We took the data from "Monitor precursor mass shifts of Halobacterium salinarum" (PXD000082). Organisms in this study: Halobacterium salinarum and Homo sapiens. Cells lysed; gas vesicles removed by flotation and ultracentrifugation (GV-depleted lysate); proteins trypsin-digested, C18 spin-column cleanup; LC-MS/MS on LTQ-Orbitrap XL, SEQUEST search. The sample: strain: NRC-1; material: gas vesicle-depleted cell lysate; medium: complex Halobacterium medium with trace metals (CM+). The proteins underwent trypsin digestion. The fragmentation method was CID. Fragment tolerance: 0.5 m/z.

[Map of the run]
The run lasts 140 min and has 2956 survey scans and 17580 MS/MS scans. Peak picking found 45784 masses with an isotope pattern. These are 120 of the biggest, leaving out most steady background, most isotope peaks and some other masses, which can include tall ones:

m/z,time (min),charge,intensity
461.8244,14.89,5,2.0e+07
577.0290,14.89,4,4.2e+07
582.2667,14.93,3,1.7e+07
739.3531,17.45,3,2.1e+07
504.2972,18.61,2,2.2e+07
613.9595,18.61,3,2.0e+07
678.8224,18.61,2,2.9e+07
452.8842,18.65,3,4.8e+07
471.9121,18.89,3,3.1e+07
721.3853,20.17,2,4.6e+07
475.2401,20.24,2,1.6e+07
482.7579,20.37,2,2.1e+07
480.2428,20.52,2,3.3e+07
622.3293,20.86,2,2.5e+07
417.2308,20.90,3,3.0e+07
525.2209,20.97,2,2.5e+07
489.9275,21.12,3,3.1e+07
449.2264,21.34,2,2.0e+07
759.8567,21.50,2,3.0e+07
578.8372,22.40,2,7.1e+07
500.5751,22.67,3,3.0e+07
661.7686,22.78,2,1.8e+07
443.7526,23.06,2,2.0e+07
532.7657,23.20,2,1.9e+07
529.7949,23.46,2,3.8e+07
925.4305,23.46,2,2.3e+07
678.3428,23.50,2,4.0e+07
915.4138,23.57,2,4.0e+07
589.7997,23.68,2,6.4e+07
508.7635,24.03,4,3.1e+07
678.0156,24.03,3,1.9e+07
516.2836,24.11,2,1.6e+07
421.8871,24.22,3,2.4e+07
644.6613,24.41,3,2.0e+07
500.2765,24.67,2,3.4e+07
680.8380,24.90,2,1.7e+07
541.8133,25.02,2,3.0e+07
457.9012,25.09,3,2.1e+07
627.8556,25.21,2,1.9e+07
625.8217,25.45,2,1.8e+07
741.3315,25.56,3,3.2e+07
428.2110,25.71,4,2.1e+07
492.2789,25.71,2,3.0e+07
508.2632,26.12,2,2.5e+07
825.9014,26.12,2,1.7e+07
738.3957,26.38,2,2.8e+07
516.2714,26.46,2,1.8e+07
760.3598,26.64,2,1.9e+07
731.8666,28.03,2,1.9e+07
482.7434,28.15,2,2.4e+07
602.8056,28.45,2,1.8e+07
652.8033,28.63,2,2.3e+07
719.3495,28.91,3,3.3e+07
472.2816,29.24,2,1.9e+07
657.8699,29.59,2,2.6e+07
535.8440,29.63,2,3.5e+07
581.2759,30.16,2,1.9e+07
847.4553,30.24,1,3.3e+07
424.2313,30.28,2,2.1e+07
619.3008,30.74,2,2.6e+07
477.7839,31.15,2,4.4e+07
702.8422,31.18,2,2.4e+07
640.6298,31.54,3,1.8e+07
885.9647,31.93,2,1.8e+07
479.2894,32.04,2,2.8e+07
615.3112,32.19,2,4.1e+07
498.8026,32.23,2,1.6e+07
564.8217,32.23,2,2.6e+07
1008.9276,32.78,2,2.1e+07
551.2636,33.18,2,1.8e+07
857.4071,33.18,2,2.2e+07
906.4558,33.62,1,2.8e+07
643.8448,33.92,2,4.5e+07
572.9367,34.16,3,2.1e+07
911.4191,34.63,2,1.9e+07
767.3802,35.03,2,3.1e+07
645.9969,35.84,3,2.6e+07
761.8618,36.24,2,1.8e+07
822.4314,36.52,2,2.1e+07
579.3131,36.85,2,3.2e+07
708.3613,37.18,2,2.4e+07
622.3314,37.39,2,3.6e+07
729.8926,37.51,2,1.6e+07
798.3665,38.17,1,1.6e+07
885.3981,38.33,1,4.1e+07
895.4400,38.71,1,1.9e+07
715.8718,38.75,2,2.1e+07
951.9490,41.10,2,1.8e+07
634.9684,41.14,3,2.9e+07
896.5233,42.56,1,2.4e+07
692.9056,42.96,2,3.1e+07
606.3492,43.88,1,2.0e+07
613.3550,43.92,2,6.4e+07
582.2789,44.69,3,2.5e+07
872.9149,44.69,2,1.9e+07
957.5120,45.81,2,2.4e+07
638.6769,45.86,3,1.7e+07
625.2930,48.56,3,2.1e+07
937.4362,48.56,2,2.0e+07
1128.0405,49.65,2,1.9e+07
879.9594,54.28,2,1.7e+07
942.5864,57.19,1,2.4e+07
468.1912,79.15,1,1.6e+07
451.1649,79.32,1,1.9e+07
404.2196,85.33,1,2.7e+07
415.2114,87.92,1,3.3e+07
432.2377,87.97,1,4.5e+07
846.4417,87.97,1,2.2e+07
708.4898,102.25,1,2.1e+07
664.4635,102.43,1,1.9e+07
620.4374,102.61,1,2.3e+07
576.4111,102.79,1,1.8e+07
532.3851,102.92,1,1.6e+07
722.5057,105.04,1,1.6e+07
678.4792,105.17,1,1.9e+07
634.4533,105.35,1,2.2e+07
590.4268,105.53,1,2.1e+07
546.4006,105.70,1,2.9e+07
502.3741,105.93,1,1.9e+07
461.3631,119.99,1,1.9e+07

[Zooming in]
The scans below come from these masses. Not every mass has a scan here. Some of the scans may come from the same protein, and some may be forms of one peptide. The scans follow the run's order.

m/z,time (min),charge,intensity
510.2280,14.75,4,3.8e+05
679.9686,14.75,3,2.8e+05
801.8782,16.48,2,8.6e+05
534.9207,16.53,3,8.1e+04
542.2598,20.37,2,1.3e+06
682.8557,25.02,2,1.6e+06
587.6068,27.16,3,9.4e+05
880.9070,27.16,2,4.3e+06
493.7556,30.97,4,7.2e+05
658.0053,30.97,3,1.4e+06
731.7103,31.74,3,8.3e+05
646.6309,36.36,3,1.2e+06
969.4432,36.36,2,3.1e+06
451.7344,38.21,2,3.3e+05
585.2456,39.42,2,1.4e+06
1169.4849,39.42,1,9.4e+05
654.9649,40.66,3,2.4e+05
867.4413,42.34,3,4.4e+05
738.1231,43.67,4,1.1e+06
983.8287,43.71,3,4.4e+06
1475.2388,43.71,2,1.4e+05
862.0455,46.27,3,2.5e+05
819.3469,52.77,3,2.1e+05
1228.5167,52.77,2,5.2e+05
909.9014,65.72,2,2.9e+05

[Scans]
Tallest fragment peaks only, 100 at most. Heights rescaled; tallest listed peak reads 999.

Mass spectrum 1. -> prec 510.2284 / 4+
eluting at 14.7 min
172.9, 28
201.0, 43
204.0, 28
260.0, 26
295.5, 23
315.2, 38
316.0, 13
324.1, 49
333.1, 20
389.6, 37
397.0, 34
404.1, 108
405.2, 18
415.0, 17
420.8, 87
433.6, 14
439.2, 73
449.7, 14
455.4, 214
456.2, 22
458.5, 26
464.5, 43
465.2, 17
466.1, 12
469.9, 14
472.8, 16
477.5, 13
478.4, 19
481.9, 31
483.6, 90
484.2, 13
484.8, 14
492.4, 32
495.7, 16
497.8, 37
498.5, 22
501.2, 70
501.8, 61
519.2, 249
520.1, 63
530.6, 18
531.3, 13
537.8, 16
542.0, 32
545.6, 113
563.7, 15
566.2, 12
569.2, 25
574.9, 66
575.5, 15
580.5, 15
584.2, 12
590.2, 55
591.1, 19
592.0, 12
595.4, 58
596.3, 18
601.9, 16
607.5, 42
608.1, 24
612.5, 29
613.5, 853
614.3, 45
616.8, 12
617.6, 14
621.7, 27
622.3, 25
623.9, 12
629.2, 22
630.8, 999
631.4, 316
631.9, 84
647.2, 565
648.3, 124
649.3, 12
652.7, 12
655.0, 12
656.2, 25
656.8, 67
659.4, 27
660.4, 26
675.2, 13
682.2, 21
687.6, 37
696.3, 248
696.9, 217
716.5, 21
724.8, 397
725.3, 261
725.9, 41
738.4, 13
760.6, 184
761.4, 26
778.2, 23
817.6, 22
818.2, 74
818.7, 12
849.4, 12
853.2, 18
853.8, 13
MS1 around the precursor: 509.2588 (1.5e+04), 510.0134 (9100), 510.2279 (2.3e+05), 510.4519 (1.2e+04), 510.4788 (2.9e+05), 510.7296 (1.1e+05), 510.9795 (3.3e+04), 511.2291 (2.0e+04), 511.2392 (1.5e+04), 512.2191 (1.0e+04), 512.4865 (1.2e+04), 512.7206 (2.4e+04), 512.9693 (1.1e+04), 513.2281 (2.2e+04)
Proposed peptide: ATGHDIEWM[Oxidation]EVYAGESAR
Confidence: high, 95%
Alternative assignments: none close
Ion assignments: 333.1 y3+, 519.2 y5+, 595.4 b6+, 724.8 b12++, 760.6 b13++, 520.1 y5+ 13C, 596.3 b6+ 13C

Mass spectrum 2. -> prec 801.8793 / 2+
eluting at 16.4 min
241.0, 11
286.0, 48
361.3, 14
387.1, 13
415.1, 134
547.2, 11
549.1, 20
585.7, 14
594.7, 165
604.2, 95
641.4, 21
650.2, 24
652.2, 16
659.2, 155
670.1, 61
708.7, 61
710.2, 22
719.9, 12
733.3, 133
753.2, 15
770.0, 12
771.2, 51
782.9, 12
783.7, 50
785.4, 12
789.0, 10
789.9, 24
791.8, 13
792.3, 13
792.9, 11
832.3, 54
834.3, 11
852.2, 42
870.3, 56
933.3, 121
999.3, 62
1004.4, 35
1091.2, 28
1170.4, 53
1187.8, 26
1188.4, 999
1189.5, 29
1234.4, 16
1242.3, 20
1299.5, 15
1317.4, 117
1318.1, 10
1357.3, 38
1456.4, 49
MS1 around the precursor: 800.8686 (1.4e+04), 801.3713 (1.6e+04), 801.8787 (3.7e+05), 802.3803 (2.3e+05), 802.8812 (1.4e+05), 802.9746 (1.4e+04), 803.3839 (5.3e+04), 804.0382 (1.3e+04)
Proposed peptide: DAVEPSATVEGGEDVK
Confidence: very high, 99%
Alternative assignments: none close
Ion assignments: 604.2 y6+, 733.3 y7+, 832.3 y8+, 933.3 y9+, 1004.4 y10+, 1091.2 y11+, 1188.4 y12+, 594.7 y12++, 1317.4 y13+, 659.2 y13++, 708.7 y14++, 286.0 b3+, 415.1 b4+, 670.1 b7+, 771.2 b8+, 870.3 b9+, 999.3 b10+, 1242.3 b13+, 1357.3 b14+, 1456.4 b15+, 1170.4 y12-H2O+, 1299.5 y13-H2O+, 650.2 y13-H2O++, 652.2 b7-H2O+, 753.2 b8-H2O+, 852.2 b9-H2O+, 1189.5 y12+ 13C

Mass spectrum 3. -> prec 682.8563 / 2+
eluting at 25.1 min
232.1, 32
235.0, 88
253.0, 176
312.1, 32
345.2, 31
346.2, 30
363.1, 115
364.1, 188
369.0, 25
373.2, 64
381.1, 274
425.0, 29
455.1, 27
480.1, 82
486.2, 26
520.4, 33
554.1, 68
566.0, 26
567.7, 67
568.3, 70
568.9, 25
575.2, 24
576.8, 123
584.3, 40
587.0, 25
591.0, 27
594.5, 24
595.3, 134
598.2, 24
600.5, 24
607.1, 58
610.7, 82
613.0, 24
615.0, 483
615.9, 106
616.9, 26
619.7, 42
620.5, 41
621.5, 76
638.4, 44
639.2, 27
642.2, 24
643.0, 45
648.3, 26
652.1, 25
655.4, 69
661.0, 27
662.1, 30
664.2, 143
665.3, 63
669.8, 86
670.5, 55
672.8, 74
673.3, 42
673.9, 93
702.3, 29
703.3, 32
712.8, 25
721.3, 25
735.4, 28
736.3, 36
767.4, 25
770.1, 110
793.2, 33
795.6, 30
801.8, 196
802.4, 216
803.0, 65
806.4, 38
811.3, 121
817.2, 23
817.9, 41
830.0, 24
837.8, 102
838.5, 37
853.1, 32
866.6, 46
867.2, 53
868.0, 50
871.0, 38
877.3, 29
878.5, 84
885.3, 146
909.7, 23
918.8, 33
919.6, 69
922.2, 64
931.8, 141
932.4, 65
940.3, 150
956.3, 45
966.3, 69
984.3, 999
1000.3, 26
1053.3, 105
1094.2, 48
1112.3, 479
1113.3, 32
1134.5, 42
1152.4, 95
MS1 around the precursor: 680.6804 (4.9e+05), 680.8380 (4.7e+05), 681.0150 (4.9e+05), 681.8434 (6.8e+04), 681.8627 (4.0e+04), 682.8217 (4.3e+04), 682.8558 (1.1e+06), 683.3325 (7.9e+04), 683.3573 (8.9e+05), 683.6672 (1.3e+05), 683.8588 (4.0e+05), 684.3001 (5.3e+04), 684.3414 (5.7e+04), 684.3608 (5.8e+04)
Proposed peptide: LVVLEESDVQPH
Confidence: very high, 99%
Alternative assignments: none close
Ion assignments: 253.0 y2+, 381.1 y3+, 480.1 y4+, 595.3 y5+, 811.3 y7+, 940.3 y8+, 1053.3 y9+, 1152.4 y10+, 576.8 y10++, 312.1 b3+, 770.1 b7+, 885.3 b8+, 984.3 b9+, 1112.3 b10+, 235.0 y2-H2O+, 363.1 y3-H2O+, 364.1 y3-NH3+, 664.2 y6-H2O+, 793.2 y7-H2O+, 922.2 y8-H2O+, 1134.5 y10-H2O+, 867.2 b8-H2O+, 966.3 b9-H2O+, 673.9 precursor-H2O++, 1113.3 b10+ 13C

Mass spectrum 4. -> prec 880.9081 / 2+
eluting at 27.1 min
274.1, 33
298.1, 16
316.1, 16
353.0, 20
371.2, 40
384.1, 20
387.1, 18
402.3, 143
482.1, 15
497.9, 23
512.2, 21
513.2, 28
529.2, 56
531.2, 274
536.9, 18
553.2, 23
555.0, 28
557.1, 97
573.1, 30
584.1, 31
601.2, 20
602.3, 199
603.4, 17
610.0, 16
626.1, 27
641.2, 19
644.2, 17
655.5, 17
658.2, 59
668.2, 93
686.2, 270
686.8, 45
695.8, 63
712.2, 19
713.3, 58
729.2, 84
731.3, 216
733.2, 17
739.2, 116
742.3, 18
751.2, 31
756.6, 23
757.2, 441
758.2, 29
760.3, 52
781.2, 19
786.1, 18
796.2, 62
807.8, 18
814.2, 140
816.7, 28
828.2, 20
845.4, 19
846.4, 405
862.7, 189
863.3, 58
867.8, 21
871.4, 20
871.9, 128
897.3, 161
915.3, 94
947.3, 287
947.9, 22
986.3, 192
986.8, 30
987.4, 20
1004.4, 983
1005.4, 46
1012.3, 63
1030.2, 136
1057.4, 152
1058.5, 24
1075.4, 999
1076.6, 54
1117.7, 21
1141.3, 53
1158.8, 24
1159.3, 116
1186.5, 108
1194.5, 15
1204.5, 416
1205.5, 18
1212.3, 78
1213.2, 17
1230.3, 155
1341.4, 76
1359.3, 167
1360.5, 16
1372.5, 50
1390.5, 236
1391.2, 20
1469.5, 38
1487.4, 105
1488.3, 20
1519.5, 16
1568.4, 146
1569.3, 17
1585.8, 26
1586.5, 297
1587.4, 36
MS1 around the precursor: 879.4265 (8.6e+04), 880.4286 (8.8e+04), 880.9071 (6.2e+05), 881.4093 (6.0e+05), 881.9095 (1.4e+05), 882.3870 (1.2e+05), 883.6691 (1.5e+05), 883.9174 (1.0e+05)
Proposed peptide: AGIEWEAGTDEAEQVR
Confidence: very high, 99%
Alternative assignments: none close
Ion assignments: 274.1 y2+, 402.3 y3+, 531.2 y4+, 602.3 y5+, 731.3 y6+, 846.4 y7+, 947.3 y8+, 1004.4 y9+, 1075.4 y10+, 1204.5 y11+, 1390.5 y12+, 695.8 y12++, 760.3 y13++, 371.2 b4+, 557.1 b5+, 686.2 b6+, 757.2 b7+, 814.2 b8+, 915.3 b9+, 1030.2 b10+, 1159.3 b11+, 1230.3 b12+, 1359.3 b13+, 1487.4 b14+, 1586.5 b15+, 384.1 y3-H2O+, 513.2 y4-H2O+, 584.1 y5-H2O+, 713.3 y6-H2O+, 828.2 y7-H2O+, 986.3 y9-H2O+, 1057.4 y10-H2O+, 1186.5 y11-H2O+, 1372.5 y12-H2O+, 353.0 b4-H2O+, 668.2 b6-H2O+, 739.2 b7-H2O+, 796.2 b8-H2O+, 897.3 b9-H2O+, 1012.3 b10-H2O+, 1141.3 b11-H2O+, 1212.3 b12-H2O+, 1341.4 b13-H2O+, 1469.5 b14-H2O+, 658.2 a6+, 729.2 a7+, 871.9 precursor-H2O++, 603.4 y5+ 13C, 758.2 b7+ 13C, 1005.4 y9+ 13C, 1076.6 y10+ 13C, 1205.5 y11+ 13C, 1213.2 b12-H2O+ 13C, 1360.5 b13+ 13C, 1488.3 b14+ 13C, 1587.4 b15+ 13C

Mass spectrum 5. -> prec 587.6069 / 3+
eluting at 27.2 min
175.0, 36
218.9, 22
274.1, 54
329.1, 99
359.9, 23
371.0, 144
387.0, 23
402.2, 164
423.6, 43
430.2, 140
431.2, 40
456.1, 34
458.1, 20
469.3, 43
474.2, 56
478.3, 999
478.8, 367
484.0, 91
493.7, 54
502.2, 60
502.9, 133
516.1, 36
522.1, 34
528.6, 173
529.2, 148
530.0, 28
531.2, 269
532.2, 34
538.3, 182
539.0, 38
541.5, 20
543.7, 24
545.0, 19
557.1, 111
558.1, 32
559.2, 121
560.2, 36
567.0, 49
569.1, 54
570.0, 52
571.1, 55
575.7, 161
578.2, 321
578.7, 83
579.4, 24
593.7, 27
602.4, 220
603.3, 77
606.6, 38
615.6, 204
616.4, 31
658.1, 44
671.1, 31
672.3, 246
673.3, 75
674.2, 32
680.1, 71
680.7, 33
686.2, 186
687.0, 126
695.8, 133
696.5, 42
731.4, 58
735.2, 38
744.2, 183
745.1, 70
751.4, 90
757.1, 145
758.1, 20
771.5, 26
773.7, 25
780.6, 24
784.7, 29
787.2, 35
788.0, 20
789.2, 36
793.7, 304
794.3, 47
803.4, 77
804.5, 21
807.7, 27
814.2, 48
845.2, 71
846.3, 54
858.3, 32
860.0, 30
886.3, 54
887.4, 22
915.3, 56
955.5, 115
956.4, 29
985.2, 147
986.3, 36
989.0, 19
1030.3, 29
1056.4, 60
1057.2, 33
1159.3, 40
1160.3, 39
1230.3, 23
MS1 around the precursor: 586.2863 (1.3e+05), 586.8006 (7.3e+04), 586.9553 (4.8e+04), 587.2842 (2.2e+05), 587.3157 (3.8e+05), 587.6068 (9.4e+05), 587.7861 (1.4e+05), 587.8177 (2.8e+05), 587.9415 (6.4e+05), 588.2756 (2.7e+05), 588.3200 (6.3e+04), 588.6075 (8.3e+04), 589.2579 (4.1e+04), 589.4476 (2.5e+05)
The same neutral mass as scan 4, at another charge and at about the same time. The peaks in common include that scan's b11+, b12+, y2+, y3+, y4+, y5+, y6+ and y12++.
Proposed peptide: AGIEWEAGTDEAEQVR
Confidence: very high, 99%
Alternative assignments: none close
Ion assignments: 175.0 y1+, 274.1 y2+, 402.2 y3+, 531.2 y4+, 602.4 y5+, 731.4 y6+, 474.2 y8++, 502.9 y9++, 538.3 y10++, 695.8 y12++, 371.0 b4+, 557.1 b5+, 686.2 b6+, 757.1 b7+, 814.2 b8+, 915.3 b9+, 1030.3 b10+, 1159.3 b11+, 1230.3 b12+, 615.6 b12++, 744.2 b14++, 793.7 b15++, 751.4 y13-H2O++, 529.2 a5+ or y10-H2O++, 532.2 y4+ 13C, 558.1 b5+ 13C, 603.3 y5+ 13C, 758.1 b7+ 13C

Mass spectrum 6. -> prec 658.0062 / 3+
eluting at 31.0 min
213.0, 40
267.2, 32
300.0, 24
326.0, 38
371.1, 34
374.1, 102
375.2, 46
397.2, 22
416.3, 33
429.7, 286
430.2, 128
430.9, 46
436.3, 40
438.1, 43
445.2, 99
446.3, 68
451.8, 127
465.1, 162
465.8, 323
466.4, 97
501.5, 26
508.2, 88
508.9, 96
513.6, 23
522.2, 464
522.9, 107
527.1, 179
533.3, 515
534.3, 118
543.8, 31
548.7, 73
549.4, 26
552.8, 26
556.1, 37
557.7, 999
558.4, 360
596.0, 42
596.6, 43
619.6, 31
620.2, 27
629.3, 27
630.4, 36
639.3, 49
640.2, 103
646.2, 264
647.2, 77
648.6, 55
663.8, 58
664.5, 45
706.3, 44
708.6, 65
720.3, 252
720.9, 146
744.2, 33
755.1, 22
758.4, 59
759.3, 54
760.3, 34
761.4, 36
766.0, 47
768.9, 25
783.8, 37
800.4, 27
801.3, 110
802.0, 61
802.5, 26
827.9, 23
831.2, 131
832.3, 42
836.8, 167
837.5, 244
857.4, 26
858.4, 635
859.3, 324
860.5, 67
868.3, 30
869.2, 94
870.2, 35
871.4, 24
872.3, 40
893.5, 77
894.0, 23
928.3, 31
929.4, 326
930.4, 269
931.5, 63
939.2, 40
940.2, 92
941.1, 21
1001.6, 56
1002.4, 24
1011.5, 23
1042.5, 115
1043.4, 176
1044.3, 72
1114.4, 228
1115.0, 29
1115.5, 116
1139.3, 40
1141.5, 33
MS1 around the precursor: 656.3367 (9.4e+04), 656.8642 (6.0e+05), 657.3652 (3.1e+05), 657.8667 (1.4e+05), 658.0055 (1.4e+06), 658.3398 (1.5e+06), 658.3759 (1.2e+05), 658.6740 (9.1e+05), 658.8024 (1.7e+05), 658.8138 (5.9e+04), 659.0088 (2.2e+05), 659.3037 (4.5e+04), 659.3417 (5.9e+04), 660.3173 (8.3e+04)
Proposed peptide: DALAADHHVIAPDLPGFGR
Confidence: very high, 99%
Alternative assignments: none close
Ion assignments: 533.3 y5+, 646.2 y6+, 761.4 y7+, 858.4 y8+, 429.7 y8++, 929.4 y9+, 465.1 y9++, 1042.5 y10+, 1141.5 y11+, 640.2 y12++, 766.0 y14++, 801.3 y15++, 836.8 y16++, 893.5 y17++, 300.0 b3+, 371.1 b4+, 831.2 b8+, 1043.4 b10+, 1114.4 b11+, 557.7 b11++, 663.8 b13++, 720.3 b14++, 768.9 b15++, 629.3 y6-NH3+, 522.2 b10++ or y10++, 534.3 y5+ 13C, 647.2 y6+ 13C, 832.3 b8+ 13C, 859.3 y8+ 13C, 1044.3 b10+ 13C

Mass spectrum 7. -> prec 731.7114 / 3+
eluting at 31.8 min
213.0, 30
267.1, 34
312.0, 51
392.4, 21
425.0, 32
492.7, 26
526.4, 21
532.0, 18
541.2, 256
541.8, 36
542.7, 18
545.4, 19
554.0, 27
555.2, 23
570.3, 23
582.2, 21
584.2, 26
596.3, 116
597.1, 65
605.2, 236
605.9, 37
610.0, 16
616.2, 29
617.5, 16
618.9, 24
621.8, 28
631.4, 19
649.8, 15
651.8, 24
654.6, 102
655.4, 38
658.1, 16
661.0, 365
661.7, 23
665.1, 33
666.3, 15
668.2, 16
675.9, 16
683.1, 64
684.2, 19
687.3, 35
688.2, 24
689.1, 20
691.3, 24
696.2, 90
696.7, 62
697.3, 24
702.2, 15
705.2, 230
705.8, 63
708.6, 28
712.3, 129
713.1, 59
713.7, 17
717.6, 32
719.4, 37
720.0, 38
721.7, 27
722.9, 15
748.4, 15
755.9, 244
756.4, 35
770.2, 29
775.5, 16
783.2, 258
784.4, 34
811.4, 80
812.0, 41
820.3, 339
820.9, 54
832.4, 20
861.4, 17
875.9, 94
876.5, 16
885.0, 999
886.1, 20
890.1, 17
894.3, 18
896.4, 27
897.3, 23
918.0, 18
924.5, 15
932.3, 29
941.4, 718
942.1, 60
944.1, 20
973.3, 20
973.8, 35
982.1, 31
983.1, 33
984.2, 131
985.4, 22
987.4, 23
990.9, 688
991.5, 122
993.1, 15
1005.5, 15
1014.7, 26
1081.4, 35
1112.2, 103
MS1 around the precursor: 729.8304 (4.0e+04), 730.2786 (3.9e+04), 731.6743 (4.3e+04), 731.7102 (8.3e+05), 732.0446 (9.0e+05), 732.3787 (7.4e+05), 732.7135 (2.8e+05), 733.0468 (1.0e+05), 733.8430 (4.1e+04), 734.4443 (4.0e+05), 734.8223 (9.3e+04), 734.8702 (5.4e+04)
Compared with scan 3, this peptide measures about 828.41 Da heavier. The peaks in common include scan 3's b3+, b7+ and b10+. Moved by the same mass, divided by the ion's charge: that scan's y2+ to 1081.4 (y9+ here), y10++ to 990.9 (y17++ here).
Proposed peptide: LVVLEESDVQPHVERPEAF
Confidence: very high, 99%
Alternative assignments: none close
Ion assignments: 1081.4 y9+, 541.2 y9++, 654.6 y11++, 712.3 y12++, 755.9 y13++, 820.3 y14++, 885.0 y15++, 941.4 y16++, 990.9 y17++, 661.0 y17+++, 213.0 b2+, 312.0 b3+, 425.0 b4+, 554.0 b5+, 683.1 b6+, 770.2 b7+, 1112.2 b10+, 875.9 y15-H2O++, 596.3 b11-H2O++ or y10-H2O++, 605.2 y10++ or b11++, 984.2 y8+ or b9+, 684.2 b6+ 13C

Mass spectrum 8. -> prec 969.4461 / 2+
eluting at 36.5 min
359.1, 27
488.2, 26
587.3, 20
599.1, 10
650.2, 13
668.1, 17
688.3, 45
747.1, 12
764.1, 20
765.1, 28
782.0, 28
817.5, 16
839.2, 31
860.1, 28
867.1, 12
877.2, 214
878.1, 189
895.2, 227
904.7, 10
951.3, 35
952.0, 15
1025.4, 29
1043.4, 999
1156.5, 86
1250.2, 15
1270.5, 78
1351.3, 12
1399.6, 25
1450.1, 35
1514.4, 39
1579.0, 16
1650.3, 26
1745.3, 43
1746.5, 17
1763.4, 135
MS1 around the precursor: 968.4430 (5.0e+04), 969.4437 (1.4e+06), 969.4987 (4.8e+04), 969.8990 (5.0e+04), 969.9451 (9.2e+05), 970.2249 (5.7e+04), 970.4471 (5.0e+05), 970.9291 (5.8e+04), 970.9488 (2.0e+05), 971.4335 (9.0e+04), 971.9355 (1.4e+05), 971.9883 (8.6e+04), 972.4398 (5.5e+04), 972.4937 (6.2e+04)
Proposed peptide: EMYDENLPEETVEAIR
Confidence: very high, 99%
Alternative assignments: none close
Ion assignments: 359.1 y3+, 488.2 y4+, 587.3 y5+, 688.3 y6+, 1043.4 y9+, 1156.5 y10+, 1270.5 y11+, 1399.6 y12+, 1514.4 y13+, 839.2 y14++, 668.1 b5+, 782.0 b6+, 895.2 b7+, 1250.2 b10+, 1351.3 b11+, 1763.4 b15+, 1025.4 y9-H2O+, 764.1 b6-H2O+, 765.1 b6-NH3+, 877.2 b7-H2O+

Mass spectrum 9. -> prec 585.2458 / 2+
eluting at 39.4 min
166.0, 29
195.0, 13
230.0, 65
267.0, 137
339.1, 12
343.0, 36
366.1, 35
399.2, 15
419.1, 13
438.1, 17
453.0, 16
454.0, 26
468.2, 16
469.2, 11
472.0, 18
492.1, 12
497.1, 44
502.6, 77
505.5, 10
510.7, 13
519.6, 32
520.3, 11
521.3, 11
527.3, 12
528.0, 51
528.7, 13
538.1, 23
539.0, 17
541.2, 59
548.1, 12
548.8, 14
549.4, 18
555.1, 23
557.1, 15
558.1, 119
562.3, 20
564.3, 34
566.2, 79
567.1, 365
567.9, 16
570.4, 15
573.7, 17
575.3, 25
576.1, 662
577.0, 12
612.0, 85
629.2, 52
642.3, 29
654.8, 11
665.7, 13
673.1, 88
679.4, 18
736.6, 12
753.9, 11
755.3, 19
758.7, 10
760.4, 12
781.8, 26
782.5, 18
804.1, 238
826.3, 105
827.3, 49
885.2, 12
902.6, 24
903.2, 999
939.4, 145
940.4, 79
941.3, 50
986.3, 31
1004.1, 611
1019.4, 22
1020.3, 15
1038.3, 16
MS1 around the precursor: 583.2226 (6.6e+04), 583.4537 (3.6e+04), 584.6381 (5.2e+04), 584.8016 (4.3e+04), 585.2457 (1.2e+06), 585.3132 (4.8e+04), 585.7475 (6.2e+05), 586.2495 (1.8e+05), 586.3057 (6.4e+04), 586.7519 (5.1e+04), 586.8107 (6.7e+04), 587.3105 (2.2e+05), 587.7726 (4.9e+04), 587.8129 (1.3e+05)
Proposed peptide: APEEMDMVTF
Confidence: very high, 99%
Alternative assignments: none close
Ion assignments: 166.0 y1+, 267.0 y2+, 366.1 y3+, 497.1 y4+, 612.0 y5+, 558.1 b5+, 673.1 b6+, 804.1 b7+, 903.2 b8+, 1004.1 b9+, 986.3 b9-H2O+, 576.1 precursor-H2O++

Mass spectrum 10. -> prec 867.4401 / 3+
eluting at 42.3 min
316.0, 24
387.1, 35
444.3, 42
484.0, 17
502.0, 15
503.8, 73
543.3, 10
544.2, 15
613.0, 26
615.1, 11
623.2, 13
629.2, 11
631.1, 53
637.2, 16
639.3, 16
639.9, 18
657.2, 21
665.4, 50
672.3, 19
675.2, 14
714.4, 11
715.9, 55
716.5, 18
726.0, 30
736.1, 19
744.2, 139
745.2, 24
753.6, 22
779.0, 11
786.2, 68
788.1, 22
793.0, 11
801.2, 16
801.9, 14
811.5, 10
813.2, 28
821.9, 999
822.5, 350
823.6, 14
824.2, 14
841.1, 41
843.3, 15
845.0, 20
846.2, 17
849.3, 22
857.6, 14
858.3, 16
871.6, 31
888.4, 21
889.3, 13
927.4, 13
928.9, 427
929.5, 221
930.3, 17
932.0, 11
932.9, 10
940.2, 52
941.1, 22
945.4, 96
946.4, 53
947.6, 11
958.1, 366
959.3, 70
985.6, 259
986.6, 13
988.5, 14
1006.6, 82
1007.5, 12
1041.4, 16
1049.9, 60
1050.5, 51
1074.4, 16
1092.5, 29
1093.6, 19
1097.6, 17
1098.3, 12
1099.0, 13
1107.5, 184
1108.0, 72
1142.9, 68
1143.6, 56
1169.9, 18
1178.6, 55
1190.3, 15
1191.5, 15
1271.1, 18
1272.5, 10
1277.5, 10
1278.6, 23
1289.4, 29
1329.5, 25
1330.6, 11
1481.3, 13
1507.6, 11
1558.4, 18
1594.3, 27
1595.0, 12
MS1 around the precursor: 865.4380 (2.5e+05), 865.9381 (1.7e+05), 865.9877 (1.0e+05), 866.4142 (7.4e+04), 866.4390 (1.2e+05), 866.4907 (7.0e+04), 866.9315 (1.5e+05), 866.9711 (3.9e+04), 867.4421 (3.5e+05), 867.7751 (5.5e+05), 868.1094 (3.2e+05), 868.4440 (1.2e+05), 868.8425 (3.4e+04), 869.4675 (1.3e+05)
Proposed peptide: DEAADELDVPDTPIIPIIHGDGIGK
Confidence: very high, 99%
Alternative assignments: none close
Ion assignments: 1006.6 y10+, 503.8 y10++, 1329.5 y13+, 715.9 y14++, 821.9 y16++, 871.6 y17++, 928.9 y18++, 985.6 y19++, 1049.9 y20++, 1107.5 y21++, 1178.6 y23++, 786.2 y23+++, 316.0 b3+, 387.1 b4+, 631.1 b6+, 744.2 b7+, 958.1 b9+, 613.0 b6-H2O+, 745.2 b7+ 13C, 959.3 b9+ 13C, 1007.5 y10+ 13C, 1330.6 y13+ 13C

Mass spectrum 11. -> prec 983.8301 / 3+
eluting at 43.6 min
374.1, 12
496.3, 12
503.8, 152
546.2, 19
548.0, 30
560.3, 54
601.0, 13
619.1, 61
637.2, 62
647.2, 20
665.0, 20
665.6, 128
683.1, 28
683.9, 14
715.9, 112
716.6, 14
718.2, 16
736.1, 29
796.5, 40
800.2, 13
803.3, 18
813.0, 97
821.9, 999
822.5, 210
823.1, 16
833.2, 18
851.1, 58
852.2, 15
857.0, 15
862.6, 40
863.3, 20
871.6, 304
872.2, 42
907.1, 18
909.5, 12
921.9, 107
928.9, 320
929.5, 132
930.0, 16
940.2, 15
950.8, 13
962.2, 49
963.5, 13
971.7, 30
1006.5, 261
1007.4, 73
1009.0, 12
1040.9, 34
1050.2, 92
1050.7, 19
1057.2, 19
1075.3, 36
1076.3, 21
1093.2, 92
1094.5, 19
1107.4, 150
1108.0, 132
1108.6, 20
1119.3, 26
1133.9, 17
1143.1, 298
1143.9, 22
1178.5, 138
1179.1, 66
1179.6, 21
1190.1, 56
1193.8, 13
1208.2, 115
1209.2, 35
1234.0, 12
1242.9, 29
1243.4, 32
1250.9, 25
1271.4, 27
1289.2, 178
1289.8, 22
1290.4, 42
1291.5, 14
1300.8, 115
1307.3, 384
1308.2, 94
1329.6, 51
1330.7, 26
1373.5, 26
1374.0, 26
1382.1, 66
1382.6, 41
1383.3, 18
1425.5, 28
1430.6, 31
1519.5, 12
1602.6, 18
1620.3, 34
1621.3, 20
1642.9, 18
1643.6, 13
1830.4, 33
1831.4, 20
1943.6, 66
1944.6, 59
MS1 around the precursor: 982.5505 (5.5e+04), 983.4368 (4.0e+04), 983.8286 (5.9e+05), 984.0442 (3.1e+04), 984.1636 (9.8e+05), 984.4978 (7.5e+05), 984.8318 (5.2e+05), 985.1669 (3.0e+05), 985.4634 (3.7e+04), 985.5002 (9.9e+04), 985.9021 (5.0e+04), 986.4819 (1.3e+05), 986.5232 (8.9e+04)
Compared with scan 10, the neutral mass is about 349.17 Da heavier. Shared peaks include that scan's y13+, y14++, y16++, y17++, y18++, y20++, y21++ and y23++. Shifted by that mass: that scan's b4+ to 736.1 (b7+ here), b7+ to 1093.2 (b10+ here), b9+ to 1307.3 (b12+ here).
Proposed peptide: VSYDEAADELDVPDTPIIPIIHGDGIGK
Confidence: very high, 99%
Alternative assignments: none close
Ion assignments: 683.1 y7+, 1006.5 y10+, 503.8 y10++, 1119.3 y11+, 560.3 y11++, 1329.6 y13+, 665.6 y13++, 1430.6 y14+, 715.9 y14++, 821.9 y16++, 871.6 y17++, 928.9 y18++, 1050.2 y20++, 1107.4 y21++, 1143.1 y22++, 1178.5 y23++, 1242.9 y24++, 1300.8 y25++, 1382.1 y26++, 921.9 y26+++, 1425.5 y27++, 736.1 b7+, 851.1 b8+, 1093.2 b10+, 1208.2 b11+, 1307.3 b12+, 1519.5 b14+, 1620.3 b15+, 1830.4 b17+, 1943.6 b18+, 1040.9 y20-H2O++, 647.2 b6-H2O+, 962.2 b9-H2O+, 1075.3 b10-H2O+, 813.0 y16-H2O++ or y16-NH3++, 852.2 b8+ 13C, 1007.4 y10+ 13C, 1076.3 b10-H2O+ 13C, 1209.2 b11+ 13C, 1308.2 b12+ 13C, 1330.7 y13+ 13C, 1621.3 b15+ 13C, 1831.4 b17+ 13C, 1944.6 b18+ 13C

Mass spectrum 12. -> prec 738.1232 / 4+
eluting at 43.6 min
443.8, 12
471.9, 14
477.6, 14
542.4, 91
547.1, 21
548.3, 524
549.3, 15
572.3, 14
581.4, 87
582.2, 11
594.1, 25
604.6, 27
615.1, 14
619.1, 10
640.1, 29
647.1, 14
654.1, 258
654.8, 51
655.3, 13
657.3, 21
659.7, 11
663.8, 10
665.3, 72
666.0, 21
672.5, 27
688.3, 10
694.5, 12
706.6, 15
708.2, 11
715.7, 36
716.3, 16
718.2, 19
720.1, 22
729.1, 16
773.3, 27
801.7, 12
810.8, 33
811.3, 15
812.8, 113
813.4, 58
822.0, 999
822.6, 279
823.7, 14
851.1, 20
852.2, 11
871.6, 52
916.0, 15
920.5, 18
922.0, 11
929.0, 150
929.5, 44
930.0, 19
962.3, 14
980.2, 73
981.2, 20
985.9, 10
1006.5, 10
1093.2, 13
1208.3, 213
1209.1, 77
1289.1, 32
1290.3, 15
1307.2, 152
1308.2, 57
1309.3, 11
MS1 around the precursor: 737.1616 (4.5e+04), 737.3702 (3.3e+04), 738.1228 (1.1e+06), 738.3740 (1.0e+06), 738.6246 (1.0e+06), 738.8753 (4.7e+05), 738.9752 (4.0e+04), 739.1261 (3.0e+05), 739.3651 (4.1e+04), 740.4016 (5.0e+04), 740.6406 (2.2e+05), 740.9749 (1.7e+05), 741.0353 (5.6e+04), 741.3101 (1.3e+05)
The same neutral mass as scan 11, in a different charge state and at about the same time. The peaks in common include that scan's b8+, b11+, b12+, y14++, y16++, y17++ and y18++.
Proposed peptide: VSYDEAADELDVPDTPIIPIIHGDGIGK
Confidence: high, 90%
Alternative assignments: none close
Ion assignments: 715.7 y14++, 773.3 y15++, 822.0 y16++, 548.3 y16+++, 871.6 y17++, 581.4 y17+++, 929.0 y18++, 657.3 y19+++, 594.1 b5+, 851.1 b8+, 980.2 b9+, 1208.3 b11+, 1307.2 b12+, 654.1 b12++, 810.8 b15++, 812.8 y16-H2O++, 542.4 y16-H2O+++, 852.2 b8+ 13C, 981.2 b9+ 13C, 1209.1 b11+ 13C, 1308.2 b12+ 13C

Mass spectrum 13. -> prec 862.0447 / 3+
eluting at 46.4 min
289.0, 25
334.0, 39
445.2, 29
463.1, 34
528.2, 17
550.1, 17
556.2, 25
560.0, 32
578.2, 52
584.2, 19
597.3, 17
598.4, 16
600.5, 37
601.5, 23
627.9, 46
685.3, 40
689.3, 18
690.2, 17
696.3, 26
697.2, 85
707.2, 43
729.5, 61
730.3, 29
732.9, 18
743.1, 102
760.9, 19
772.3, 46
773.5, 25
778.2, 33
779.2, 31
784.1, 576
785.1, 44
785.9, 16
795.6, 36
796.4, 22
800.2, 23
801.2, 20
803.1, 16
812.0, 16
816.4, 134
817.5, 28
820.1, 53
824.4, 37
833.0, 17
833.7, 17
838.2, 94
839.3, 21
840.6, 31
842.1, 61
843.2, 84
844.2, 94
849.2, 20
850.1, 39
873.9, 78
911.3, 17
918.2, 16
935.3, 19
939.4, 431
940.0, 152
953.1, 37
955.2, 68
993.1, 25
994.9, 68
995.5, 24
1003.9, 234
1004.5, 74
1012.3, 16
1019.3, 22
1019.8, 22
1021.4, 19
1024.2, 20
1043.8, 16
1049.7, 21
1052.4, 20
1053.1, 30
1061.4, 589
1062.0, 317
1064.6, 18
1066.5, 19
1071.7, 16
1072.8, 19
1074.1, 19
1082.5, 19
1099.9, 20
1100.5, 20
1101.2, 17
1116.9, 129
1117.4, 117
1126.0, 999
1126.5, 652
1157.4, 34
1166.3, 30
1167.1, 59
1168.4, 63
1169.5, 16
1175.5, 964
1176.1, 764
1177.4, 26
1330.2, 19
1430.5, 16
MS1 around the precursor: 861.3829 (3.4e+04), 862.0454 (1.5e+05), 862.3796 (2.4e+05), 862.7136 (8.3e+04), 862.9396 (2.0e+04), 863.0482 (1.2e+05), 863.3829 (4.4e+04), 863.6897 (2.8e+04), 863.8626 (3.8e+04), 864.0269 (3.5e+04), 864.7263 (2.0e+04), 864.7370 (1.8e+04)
Proposed peptide: SFVEDEMDFDDVMHDGDIGIGLK
Confidence: very high, 99%
Alternative assignments: none close
Ion assignments: 600.5 y6+, 627.9 y12++, 685.3 y13++, 743.1 y14++, 816.4 y15++, 873.9 y16++, 939.4 y17++, 1003.9 y18++, 1061.4 y19++, 1126.0 y20++, 1175.5 y21++, 784.1 y21+++, 463.1 b4+, 707.2 b6+, 838.2 b7+, 1100.5 b9+, 849.2 b14++, 993.1 b17++, 1116.9 y20-H2O++, 445.2 b4-H2O+, 839.3 b7+ 13C

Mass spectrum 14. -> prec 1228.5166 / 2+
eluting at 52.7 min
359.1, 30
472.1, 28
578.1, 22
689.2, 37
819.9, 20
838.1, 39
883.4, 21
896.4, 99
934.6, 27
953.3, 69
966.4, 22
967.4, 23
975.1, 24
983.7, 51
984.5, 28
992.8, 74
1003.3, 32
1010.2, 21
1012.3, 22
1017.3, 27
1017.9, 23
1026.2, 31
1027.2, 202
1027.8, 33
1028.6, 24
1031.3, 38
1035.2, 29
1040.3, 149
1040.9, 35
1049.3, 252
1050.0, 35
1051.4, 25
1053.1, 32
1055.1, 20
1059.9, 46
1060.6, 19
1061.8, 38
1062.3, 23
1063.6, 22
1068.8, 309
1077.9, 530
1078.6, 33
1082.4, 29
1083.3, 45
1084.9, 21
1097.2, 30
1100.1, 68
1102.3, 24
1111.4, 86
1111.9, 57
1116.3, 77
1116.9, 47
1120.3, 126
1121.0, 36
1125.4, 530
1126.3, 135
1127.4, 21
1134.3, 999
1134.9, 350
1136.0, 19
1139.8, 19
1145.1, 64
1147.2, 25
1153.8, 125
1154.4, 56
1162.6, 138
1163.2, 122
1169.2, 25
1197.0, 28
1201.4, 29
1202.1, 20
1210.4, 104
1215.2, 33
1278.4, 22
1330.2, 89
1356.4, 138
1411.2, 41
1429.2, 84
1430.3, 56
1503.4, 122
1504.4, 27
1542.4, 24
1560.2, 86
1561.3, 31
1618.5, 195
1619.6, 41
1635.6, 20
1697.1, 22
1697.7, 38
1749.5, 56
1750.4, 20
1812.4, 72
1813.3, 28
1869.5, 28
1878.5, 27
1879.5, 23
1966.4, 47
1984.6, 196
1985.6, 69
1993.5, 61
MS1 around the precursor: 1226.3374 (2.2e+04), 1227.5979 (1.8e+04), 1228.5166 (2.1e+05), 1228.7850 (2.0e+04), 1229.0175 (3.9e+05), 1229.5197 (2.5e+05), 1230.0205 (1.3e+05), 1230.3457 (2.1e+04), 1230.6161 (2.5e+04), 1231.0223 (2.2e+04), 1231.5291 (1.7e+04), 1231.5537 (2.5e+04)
Compared with scan 13, this peptide measures about 128.09 Da lighter. Shared peaks include scan 13's b7+ and b9+. Moved by the same mass, divided by the ion's charge: scan 13's y6+ to 472.1 (y5+ here), y20++ to 1061.8 (y19++ here), y21++ to 1111.4 (y20++ here).
Proposed peptide: SFVEDEMDFDDVMHDGDIGIGL
Confidence: very high, 99%
Alternative assignments: none close
Ion assignments: 359.1 y4+, 472.1 y5+, 896.4 y9+, 1027.2 y10+, 1356.4 y13+, 1503.4 y14+, 1618.5 y15+, 1749.5 y16+, 1878.5 y17+, 1993.5 y18+, 1061.8 y19++, 1111.4 y20++, 578.1 b5+, 838.1 b7+, 953.3 b8+, 1100.1 b9+, 1215.2 b10+, 1330.2 b11+, 1429.2 b12+, 1560.2 b13+, 1812.4 b15+, 1869.5 b16+, 1984.6 b17+, 1049.3 b18++, 1077.9 b19++, 1134.3 b20++, 1162.6 b21++, 689.2 b6-H2O+, 1411.2 b12-H2O+, 1542.4 b13-H2O+, 1966.4 b17-H2O+, 1040.3 b18-H2O++, 1068.8 b19-H2O++, 1125.4 b20-H2O++, 1153.8 b21-H2O++, 1430.3 b12+ 13C, 1504.4 y14+ 13C, 1561.3 b13+ 13C, 1619.6 y15+ 13C, 1750.4 y16+ 13C, 1813.3 b15+ 13C, 1879.5 y17+ 13C, 1985.6 b17+ 13C

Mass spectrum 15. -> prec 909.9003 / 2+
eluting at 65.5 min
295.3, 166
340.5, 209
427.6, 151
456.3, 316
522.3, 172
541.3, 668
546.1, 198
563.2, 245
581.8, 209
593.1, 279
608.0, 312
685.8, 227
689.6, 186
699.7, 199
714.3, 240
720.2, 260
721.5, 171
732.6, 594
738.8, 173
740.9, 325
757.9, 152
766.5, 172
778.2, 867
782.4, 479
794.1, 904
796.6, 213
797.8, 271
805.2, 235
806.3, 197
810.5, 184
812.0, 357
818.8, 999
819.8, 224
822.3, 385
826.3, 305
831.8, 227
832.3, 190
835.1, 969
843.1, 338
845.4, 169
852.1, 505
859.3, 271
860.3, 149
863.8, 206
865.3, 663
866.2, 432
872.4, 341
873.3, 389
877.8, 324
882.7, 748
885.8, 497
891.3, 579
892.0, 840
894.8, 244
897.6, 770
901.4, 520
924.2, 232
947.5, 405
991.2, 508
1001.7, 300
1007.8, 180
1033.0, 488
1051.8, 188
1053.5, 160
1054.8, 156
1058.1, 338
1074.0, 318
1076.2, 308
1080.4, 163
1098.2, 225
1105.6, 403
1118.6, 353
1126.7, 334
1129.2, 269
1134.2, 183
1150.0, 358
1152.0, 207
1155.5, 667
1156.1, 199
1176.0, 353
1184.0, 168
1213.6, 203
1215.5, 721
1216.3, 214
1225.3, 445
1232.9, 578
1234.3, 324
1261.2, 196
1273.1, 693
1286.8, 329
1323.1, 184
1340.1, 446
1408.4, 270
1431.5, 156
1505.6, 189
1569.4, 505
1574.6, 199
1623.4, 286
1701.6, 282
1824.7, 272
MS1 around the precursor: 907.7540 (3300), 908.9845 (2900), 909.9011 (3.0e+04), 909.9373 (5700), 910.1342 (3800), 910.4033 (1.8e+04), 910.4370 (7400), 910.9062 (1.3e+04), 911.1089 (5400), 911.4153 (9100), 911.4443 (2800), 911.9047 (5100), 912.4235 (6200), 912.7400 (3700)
Proposed peptide: no confident match

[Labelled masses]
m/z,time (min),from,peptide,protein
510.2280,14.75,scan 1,ATGHDIEWM[Oxidation]EVYAGESAR,icd
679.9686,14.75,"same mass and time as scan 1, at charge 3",ATGHDIEWM[Oxidation]EVYAGESAR,icd
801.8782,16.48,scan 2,DAVEPSATVEGGEDVK,Vng6296c (Q9HHP4)
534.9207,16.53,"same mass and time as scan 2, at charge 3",DAVEPSATVEGGEDVK,Vng6296c (Q9HHP4)
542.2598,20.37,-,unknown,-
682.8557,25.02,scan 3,LVVLEESDVQPH,Vng6296c (Q9HHP4)
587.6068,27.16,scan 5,AGIEWEAGTDEAEQVR,icd
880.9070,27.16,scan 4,AGIEWEAGTDEAEQVR,icd
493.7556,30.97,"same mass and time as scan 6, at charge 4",DALAADHHVIAPDLPGFGR,Vng6296c (Q9HHP4)
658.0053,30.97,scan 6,DALAADHHVIAPDLPGFGR,Vng6296c (Q9HHP4)
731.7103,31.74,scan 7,LVVLEESDVQPHVERPEAF,Vng6296c (Q9HHP4)
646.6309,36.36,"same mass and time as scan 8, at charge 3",EMYDENLPEETVEAIR,icd
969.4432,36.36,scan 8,EMYDENLPEETVEAIR,icd
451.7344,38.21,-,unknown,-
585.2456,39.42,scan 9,APEEMDMVTF,icd
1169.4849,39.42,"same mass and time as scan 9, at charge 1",APEEMDMVTF,icd
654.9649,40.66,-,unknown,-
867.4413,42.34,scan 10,DEAADELDVPDTPIIPIIHGDGIGK,icd
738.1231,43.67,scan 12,VSYDEAADELDVPDTPIIPIIHGDGIGK,icd
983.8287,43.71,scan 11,VSYDEAADELDVPDTPIIPIIHGDGIGK,icd
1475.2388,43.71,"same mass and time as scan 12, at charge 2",VSYDEAADELDVPDTPIIPIIHGDGIGK,icd
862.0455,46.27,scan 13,SFVEDEMDFDDVMHDGDIGIGLK,icd
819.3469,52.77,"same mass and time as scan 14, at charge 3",SFVEDEMDFDDVMHDGDIGIGL,icd
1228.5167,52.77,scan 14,SFVEDEMDFDDVMHDGDIGIGL,icd
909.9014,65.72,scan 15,unknown,-

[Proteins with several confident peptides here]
- Scans 1, 4, 5, 8, 9, 10, 11, 12, 13 and 14: 8 peptides of isocitrate dehydrogenase (NADP(+)) (icd, Q9HNZ7). These scans cover residues 15-42, 58-91, 141-150 and 159-197 of its 422 residues.
- Scans 2, 3, 6 and 7: 4 peptides of Vng6296c (VNG_6296C, Q9HHP4). These scans cover residues 87-105, 286-304 and 307-322 of its 328 residues.